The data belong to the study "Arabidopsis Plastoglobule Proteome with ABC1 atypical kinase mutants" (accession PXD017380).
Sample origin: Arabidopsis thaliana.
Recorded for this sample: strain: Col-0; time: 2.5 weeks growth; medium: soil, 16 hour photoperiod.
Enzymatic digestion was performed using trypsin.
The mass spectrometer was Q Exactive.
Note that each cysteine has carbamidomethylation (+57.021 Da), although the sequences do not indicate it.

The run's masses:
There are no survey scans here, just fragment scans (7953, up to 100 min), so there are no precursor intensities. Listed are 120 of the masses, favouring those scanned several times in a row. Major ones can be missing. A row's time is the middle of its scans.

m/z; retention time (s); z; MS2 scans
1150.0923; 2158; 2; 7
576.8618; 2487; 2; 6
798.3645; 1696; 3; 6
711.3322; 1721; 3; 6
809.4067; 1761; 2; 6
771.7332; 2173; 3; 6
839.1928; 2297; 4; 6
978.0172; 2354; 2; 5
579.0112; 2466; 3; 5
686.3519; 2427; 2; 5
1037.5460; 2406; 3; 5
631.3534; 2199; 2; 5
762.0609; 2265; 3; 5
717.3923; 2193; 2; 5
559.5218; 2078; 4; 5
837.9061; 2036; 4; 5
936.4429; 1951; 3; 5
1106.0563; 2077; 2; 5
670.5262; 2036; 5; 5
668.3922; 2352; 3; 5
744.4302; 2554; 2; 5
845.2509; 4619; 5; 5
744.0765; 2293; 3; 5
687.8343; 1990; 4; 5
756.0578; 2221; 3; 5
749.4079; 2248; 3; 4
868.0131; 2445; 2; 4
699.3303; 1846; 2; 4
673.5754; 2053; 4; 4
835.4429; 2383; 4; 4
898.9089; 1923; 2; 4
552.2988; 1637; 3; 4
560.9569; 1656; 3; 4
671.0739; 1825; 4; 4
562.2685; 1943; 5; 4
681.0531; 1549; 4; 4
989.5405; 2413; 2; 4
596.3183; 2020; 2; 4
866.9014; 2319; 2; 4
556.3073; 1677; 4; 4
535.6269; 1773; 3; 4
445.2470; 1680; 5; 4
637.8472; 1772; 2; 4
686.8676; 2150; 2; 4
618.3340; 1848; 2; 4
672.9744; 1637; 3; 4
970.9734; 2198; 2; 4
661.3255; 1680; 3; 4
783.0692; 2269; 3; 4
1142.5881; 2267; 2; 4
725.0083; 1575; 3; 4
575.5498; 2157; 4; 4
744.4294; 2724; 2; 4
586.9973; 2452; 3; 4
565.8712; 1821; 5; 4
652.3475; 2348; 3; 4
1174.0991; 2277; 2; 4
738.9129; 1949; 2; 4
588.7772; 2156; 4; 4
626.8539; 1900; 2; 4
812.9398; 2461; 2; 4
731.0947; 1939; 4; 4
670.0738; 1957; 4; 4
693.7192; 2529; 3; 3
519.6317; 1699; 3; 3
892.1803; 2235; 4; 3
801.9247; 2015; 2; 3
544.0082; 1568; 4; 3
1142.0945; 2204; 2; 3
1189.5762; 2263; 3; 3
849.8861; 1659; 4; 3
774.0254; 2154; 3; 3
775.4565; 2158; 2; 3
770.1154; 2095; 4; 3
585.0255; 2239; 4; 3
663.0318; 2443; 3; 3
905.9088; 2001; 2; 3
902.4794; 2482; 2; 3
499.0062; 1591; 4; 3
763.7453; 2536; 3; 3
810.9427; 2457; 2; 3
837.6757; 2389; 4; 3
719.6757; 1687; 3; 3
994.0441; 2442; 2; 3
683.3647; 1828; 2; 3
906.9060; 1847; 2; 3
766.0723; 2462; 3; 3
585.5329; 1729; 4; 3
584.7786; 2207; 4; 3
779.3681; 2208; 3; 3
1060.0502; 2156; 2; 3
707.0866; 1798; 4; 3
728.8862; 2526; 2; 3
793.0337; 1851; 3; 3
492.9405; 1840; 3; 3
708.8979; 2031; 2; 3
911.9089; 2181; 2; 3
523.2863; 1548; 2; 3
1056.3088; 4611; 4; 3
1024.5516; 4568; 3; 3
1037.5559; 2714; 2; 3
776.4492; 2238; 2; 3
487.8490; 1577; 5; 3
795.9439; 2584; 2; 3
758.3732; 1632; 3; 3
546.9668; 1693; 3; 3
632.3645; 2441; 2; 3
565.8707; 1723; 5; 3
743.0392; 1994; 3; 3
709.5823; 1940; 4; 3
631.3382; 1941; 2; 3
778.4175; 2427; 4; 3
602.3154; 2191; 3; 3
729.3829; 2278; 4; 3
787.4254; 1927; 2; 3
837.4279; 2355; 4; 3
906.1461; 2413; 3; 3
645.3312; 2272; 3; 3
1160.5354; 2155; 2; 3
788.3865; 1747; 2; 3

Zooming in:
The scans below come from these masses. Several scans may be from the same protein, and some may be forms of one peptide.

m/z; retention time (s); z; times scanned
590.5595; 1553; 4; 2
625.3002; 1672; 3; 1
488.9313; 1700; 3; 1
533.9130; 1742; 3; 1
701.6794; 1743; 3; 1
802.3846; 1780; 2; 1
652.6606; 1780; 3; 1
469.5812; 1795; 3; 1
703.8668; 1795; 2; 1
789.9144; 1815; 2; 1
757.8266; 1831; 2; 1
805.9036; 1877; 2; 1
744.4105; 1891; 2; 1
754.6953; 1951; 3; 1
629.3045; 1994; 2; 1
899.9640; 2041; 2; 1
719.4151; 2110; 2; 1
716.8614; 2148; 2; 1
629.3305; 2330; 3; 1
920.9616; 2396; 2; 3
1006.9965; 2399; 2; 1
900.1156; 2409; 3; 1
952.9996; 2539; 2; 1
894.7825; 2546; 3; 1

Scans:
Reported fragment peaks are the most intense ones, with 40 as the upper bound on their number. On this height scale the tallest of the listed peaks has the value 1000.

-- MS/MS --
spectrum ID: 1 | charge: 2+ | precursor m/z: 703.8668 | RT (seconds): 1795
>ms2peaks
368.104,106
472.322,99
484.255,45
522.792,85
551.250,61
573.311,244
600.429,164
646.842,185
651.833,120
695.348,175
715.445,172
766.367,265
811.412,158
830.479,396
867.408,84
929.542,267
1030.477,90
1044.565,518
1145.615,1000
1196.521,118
Annotation:
472.322,y4
522.792,y9^2
573.311,y10^2
600.429,y5
646.842,y11^2
695.348,precursor-NH3^2
715.445,y6
830.479,y7
929.542,y8
1030.477,b9-H2O
1044.565,y9
1145.615,y10
What it could be:
- NFTDVDDKIIAR 99%

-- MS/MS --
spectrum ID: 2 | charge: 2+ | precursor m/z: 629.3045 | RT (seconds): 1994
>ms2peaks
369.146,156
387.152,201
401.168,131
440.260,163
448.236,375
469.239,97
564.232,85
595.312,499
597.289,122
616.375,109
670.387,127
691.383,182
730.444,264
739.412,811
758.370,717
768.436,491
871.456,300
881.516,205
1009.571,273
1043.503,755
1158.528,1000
Annotation:
387.152,b4
401.168,int DGDI
448.236,y4
595.312,y5
758.370,y6
871.456,y7
1043.503,y9
1158.528,y10
What it could be:
- VDGDIYFSVDK 99%

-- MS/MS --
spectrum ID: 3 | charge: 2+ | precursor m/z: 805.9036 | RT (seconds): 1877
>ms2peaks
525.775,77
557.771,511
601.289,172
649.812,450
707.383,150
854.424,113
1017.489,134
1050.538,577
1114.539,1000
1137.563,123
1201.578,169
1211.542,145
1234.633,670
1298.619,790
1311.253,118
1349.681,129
Annotation:
525.775,y9-CH4SO^2
557.771,y9^2
601.289,y10^2
649.812,y11^2
707.383,y6
854.424,y7
1017.489,y8
1050.538,y9-CH4SO
1114.539,y9
1201.578,y10
1298.619,y11
What it could be:
- VVNPSPYM[Oxidation]GYLQAR 90%

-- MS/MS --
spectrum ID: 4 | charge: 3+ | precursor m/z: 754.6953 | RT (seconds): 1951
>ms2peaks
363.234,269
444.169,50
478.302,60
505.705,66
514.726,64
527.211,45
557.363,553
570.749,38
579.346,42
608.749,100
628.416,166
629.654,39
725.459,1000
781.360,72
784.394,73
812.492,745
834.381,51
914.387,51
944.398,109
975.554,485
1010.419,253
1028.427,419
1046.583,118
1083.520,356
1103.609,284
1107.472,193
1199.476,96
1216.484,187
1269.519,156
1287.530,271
Annotation:
363.234,y7^2
444.169,b5
478.302,int PAPVL
527.211,b6-H2O
557.363,y5
579.346,int PAPVLT
725.459,y7
812.492,y8
914.387,b10
975.554,y9
1010.419,b12-H2O
1028.427,b12
1046.583,y10
1103.609,y11
1199.476,b14-NH3
1216.484,b14
1269.519,b15-H2O
1287.530,b15
What it could be:
- VGDGDTGPNTGGMGAYSPAPVLTK 90%

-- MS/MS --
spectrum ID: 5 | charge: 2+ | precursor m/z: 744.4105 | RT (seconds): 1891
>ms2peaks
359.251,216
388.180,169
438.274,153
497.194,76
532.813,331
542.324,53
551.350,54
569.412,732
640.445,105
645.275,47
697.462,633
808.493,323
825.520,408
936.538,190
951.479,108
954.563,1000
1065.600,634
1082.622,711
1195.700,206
Annotation:
532.813,y10-H2O^2
640.445,y6
697.462,y7
808.493,y8-NH3
825.520,y8
954.563,y9
1065.600,y10-NH3
1082.622,y10
1195.700,y11
What it could be:
- EYIQEQGAPIVIK 99%

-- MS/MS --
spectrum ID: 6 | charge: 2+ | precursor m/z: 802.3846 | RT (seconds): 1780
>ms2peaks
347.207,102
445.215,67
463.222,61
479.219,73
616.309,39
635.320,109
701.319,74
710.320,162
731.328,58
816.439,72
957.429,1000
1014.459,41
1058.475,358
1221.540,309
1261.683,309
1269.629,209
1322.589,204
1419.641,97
Annotation:
347.207,y3
463.222,int PTYT
479.219,y9^2
616.309,y6
701.319,y13-H2O^2
710.320,y13^2
731.328,y7
957.429,y9
1058.475,y10
1221.540,y11
1322.589,y12
1419.641,y13
What it could be:
- ALPTYTPES[Formyl]PGDATR 90%

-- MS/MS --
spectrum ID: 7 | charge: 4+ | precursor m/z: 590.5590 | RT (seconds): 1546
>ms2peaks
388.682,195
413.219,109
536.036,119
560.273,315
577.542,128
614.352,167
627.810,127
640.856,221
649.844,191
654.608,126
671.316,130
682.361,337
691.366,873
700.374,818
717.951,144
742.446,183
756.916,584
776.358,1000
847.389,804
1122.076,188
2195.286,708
Annotation:
388.682,y6^2
413.219,y3
560.273,y4
614.352,b5
640.856,b11-H2O^2
649.844,b11^2
671.316,y5-H2O
691.366,b12-H2O^2
700.374,b12^2
742.446,b6
756.916,b13^2
776.358,y6
847.389,y7
What it could be:
- KKEEVKPQETTTLASEFEHK 90%

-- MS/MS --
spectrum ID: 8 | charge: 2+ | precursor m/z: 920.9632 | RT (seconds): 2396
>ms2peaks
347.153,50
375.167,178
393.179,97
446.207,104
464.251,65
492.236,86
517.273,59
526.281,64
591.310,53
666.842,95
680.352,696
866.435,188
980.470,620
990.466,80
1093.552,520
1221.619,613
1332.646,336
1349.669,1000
Annotation:
375.167,b4-H2O
393.179,b4
464.251,a5
492.236,b5
526.281,y4
680.352,y6
866.435,y7
980.470,y8
1093.552,y9
1221.619,y10
1332.646,y11-NH3
1349.669,y11
What it could be:
- AYSAVQQINWPGGFFR 99%

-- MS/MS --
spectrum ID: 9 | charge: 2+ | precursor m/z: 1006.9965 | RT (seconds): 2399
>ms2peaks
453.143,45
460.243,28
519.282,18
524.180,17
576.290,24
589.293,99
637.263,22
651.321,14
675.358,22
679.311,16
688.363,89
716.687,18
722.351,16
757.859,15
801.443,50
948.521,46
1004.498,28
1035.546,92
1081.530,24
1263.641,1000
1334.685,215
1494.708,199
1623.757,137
Annotation:
453.143,int YEC
519.282,b4
524.180,int YECA
589.293,y6
651.321,a5
675.358,int PMSFIV
679.311,b5
688.363,y7
801.443,y8
948.521,y9
1035.546,y10
1263.641,y12
1334.685,y13
1494.708,y14
1623.757,y15
What it could be:
- LLYECAPMSFIVEQAGGK 99%

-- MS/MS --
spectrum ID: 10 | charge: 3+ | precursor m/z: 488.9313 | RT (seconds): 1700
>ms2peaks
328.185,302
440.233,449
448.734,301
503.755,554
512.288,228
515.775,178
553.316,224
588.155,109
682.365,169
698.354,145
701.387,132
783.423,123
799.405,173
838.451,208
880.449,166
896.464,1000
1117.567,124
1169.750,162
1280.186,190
Annotation:
328.185,b3
440.233,y3
448.734,y7^2
503.755,y8-H2O^2
553.316,y4
682.365,b6
783.423,b7
896.464,y7
What it could be:
- VLDIQP[Oxidation]TEIHQR 45%
- anything else 55%

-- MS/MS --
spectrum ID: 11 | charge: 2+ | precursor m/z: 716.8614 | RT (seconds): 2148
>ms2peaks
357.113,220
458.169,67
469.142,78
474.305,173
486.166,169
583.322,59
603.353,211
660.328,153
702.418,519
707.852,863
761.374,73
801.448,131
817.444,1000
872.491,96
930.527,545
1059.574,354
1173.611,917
Annotation:
474.305,y4
486.166,b4-NH3
603.353,y5
702.418,y6
707.852,precursor-H2O^2
817.444,y7
930.527,y8
1059.574,y9
1173.611,y10
What it could be:
- QMNELDVESVLR 99%

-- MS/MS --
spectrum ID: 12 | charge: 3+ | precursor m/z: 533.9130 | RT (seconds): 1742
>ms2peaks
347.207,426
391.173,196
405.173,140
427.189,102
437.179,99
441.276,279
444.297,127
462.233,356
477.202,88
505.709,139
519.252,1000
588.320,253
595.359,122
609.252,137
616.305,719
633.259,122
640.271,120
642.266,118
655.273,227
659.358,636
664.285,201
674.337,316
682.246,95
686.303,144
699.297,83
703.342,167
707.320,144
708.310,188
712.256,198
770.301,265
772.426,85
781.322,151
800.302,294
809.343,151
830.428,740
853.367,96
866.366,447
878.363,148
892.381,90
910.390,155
Against scan 6, this peptide measures about 4.04 Da lighter. The peaks in common include that scan's y3 and y6. Shifted by that mass, divided by the ion's charge: that scan's y9^2 to 477.202, y13^2 to 708.310.
Annotation:
347.207,y3
462.233,y4
477.202,y9^2
519.252,y5
609.252,y11^2
616.305,y6
686.303,y7-NH3
699.297,y13-H2O^2
703.342,y7
708.310,y13^2
What it could be:
- ALPTYTPESPGDATR plus an aluminium ion in place of three protons (+23.958 Da), site not determined 90%

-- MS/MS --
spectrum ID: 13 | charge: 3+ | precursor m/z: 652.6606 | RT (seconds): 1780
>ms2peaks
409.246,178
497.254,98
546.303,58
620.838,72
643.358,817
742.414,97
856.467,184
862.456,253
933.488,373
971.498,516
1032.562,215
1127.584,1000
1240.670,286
Annotation:
409.246,y3
497.254,int VPHY
546.303,y4
620.838,y11^2
643.358,y5
856.467,y7
971.498,y8
1127.584,y10
1240.670,y11
What it could be:
- VQEAAGCLGVDNVPHYVK 90%

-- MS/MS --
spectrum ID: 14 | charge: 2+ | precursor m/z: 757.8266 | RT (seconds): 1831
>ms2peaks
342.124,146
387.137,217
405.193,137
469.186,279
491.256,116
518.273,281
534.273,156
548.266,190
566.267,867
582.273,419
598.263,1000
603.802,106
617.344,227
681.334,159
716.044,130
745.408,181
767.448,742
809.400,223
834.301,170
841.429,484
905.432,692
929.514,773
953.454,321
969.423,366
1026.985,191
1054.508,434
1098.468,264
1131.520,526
Annotation:
342.124,int DPE
469.186,y3
518.273,y4-CH4SO
566.267,y9-CH4SO^2
582.273,y4
598.263,y9^2
617.344,y5-CH4SO
681.334,y5
809.400,y6
834.301,b7
905.432,y7-CH4SO
969.423,y7
1098.468,y8
1131.520,y9-CH4SO
What it could be:
- FGDPECQVLM[Oxidation]M[Oxidation]R 99%

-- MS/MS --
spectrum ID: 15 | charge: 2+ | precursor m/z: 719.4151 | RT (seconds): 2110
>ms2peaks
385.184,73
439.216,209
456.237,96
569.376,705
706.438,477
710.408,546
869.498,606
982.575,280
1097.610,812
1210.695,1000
Annotation:
439.216,b4-NH3
456.237,b4
569.376,y5
706.438,y6
710.408,precursor-H2O^2
869.498,y7
982.575,y8
1097.610,y9
1210.695,y10
What it could be:
- QVIDLYHPLALR 99%

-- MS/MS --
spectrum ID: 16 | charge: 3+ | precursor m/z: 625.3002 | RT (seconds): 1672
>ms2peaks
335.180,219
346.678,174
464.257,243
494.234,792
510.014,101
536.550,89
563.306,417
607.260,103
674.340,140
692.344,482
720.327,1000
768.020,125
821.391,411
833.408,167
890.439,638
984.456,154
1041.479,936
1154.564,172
Annotation:
346.678,y6^2
494.234,b4
563.306,y5
674.340,y6-H2O
692.344,y6
720.327,b6
821.391,y7
833.408,b7
890.439,b8
984.456,y8
1041.479,y9
1154.564,y10
What it could be:
- IHENPELGYEEVETSK 90%

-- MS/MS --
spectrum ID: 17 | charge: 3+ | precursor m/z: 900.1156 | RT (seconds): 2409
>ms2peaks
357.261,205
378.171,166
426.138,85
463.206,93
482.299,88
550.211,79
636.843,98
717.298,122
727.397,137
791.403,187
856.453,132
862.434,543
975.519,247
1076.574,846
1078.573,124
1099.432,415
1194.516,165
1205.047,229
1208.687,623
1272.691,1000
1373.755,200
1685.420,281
Annotation:
378.171,b3
482.299,int PVTLA
636.843,y12^2
791.403,y7
862.434,y8
975.519,y9
1076.574,y10
1099.432,b10
1194.516,b11-H2O
1272.691,y12
1373.755,y13
What it could be:
- TEFVASM[Oxidation]SDDLLTPVTLAAM[Oxidation]SEPLK 90%

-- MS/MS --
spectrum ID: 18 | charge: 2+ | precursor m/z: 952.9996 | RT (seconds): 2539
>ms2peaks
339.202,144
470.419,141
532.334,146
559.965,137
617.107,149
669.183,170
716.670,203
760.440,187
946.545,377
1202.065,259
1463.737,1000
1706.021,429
Annotation:
532.334,y4
760.440,y6
946.545,y8
1463.737,y13
What it could be:
- SLLQSNCGVSVLDFIPR 90%

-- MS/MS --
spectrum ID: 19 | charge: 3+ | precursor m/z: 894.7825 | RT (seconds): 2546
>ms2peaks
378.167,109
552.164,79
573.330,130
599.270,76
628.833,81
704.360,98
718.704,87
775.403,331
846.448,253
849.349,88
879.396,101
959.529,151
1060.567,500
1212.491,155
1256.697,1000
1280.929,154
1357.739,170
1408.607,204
Against scan 17, this peptide measures about 16.00 Da lighter. The peaks in common include scan 17's b3. Shifted by that mass: that scan's y7 to 775.403, y8 to 846.448, y9 to 959.529, y10 to 1060.567, y12 to 1256.697.
Annotation:
378.167,b3
573.330,y5
704.360,y6
775.403,y7
846.448,y8
959.529,y9
1060.567,y10
1212.491,b11
1256.697,y12
1357.739,y13
1408.607,b13-H2O
What it could be:
- TEFVASM[Oxidation]SDDLLTPVTLAAMSEPLK 90%

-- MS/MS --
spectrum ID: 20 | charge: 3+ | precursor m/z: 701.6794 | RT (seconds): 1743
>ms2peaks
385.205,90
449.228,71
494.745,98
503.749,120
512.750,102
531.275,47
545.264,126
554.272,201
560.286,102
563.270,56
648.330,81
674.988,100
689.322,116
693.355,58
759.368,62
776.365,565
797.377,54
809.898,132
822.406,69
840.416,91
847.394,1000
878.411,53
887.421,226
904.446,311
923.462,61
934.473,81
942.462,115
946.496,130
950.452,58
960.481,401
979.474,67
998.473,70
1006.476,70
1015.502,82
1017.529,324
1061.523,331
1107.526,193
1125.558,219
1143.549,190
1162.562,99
Compared with scan 7, this peptide measures about 256.19 Da lighter. The peaks in common include that scan's y4, y6 and y7.
Annotation:
512.750,b9-H2O^2
531.275,y9^2
560.286,y4
563.270,b10-H2O^2
689.322,y5
693.355,b6-H2O
776.365,y6
822.406,b7-H2O
840.416,b7
847.394,y7
923.462,b8-H2O
942.462,y8-H2O
960.481,y8
1061.523,y9
1125.558,b10-H2O
1143.549,b10
1162.562,y10
What it could be:
- EEVKPQETTTLASEFEHK 90%

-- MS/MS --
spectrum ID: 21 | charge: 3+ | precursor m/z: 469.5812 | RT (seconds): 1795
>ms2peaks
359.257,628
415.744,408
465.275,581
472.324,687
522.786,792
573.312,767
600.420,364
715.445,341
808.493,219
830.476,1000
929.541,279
The same neutral mass as scan 1, in a different charge state and at about the same time. Shared peaks include scan 1's y4, y5, y6, y7, y8, y9^2 and y10^2.
Annotation:
415.744,y7^2
465.275,y8^2
472.324,y4
522.786,y9^2
573.312,y10^2
600.420,y5
715.445,y6
830.476,y7
929.541,y8
What it could be:
- NFTDVDDKIIAR 99%

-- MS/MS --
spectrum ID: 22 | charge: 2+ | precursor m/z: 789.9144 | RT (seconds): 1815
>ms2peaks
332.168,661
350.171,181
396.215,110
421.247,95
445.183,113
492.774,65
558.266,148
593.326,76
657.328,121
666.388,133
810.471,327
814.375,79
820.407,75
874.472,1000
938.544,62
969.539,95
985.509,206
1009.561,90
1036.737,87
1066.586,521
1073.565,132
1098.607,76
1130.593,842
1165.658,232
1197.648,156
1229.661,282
Annotation:
350.171,b3
657.328,int PAM[Oxidation]EIV
810.471,y8-CH4SO
874.472,y8
985.509,y9-NH3
1066.586,y11-CH4SO
1073.565,y10
1130.593,y11
1165.658,y12-CH4SO
1229.661,y12
What it could be:
- YSVVGAQPAM[Oxidation]EIVAK 90%

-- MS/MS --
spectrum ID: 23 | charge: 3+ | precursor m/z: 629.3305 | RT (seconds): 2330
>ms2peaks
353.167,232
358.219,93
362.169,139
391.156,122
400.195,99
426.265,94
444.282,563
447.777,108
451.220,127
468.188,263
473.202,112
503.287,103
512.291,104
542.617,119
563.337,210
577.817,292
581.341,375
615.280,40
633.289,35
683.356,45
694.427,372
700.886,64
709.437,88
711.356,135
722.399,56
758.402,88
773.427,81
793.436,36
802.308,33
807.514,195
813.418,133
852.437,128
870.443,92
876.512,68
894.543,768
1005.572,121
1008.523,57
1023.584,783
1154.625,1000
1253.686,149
Annotation:
362.169,int DFV
444.282,y4
447.777,y8^2
503.287,y9-H2O^2
512.291,y9^2
563.337,y5-H2O
577.817,y10^2
581.341,y5
615.280,b5-H2O
633.289,b5
694.427,y6
700.886,y12^2
758.402,y13^2
807.514,y7
813.418,y14-H2O^2
870.443,b15^2
894.543,y8
1005.572,y9-H2O
1023.584,y9
1154.625,y10
1253.686,y11
What it could be:
- ELQDFVMESIIHPTVK 99%

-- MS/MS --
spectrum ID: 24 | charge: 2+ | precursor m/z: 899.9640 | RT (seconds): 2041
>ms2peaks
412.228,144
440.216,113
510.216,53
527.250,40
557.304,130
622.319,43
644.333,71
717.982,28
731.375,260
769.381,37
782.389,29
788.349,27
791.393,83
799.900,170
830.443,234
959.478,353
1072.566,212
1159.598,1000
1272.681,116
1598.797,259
Annotation:
440.216,int IPDN
510.216,b5-NH3
527.250,b5
557.304,y5
622.319,b6-H2O
644.333,y6
731.375,y7
791.393,y15-NH3^2
799.900,y15^2
830.443,y8
959.478,y9
1072.566,y10
1159.598,y11
1272.681,y12
1598.797,y15
What it could be:
- SIPDNISLEVSSPGVER 99%

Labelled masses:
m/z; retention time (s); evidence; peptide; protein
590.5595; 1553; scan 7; KKEEVKPQETTTLASEFEHK; ERD10
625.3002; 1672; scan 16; IHENPELGYEEVETSK; ILL4 (or a close relative)
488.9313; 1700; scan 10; VLDIQP[Oxidation]TEIHQR (only a guess); CFBP1, if the peptide is right
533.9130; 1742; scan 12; ALPTYTPESPGDATR, carrying an aluminium ion in place of three protons (+23.958 Da) at an undetermined site; TKL-1
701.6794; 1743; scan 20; EEVKPQETTTLASEFEHK; ERD10
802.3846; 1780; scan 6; ALPTYTPES[Formyl]PGDATR; TKL-1
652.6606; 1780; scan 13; VQEAAGCLGVDNVPHYVK; At5g22620
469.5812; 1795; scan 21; NFTDVDDKIIAR; SYCO
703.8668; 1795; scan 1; NFTDVDDKIIAR; SYCO
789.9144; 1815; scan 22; YSVVGAQPAM[Oxidation]EIVAK; ASA1
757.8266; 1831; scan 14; FGDPECQVLM[Oxidation]M[Oxidation]R; PUR2
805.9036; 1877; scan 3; VVNPSPYM[Oxidation]GYLQAR; ASA1
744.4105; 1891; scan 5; EYIQEQGAPIVIK; PUR2
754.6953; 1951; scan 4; VGDGDTGPNTGGMGAYSPAPVLTK; PUR2
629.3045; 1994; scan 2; VDGDIYFSVDK; SYCO
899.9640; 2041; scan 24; SIPDNISLEVSSPGVER; hypothetical protein (A0A7G2E7V6)
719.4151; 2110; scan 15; QVIDLYHPLALR; SYCO
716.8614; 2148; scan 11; QMNELDVESVLR; At5g22620
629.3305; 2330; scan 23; ELQDFVMESIIHPTVK; PUR2
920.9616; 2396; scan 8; AYSAVQQINWPGGFFR; PUR2
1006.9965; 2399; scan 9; LLYECAPMSFIVEQAGGK; CFBP1
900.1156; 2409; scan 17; TEFVASM[Oxidation]SDDLLTPVTLAAM[Oxidation]SEPLK; SYCO
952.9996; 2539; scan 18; SLLQSNCGVSVLDFIPR; At5g22620
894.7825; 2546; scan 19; TEFVASM[Oxidation]SDDLLTPVTLAAMSEPLK; SYCO

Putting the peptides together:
- Scans 1, 2, 15, 17, 19 and 21: 4 peptides of Cysteine--tRNA ligase, chloroplastic/mitochondrial (SYCO, F4IPY2). These scans cover residues 129-140, 200-210, 341-352 and 417-441 of its 563 residues.
- Scans 3 and 22: 2 peptides of Anthranilate synthase alpha subunit 1, chloroplastic (ASA1, P32068). These scans cover residues 128-142 and 351-364 of its 595 residues.
- Scans 4, 5, 8, 14 and 23: 5 peptides of Phosphoribosylamine--glycine ligase, chloroplastic (PUR2, P52420). These scans cover residues 228-240, 313-352, 387-398 and 499-514 of its 532 residues.
- Scans 7 and 20: 2 peptides of Dehydrin ERD10 (ERD10, P42759). These scans cover residues 38-57 of its 260 residues.
- Scans 11, 13 and 18: 3 peptides of Probable 2-carboxy-D-arabinitol-1-phosphatase (At5g22620, Q9FNJ9). These scans cover residues 217-233, 335-352 and 355-366 of its 482 residues.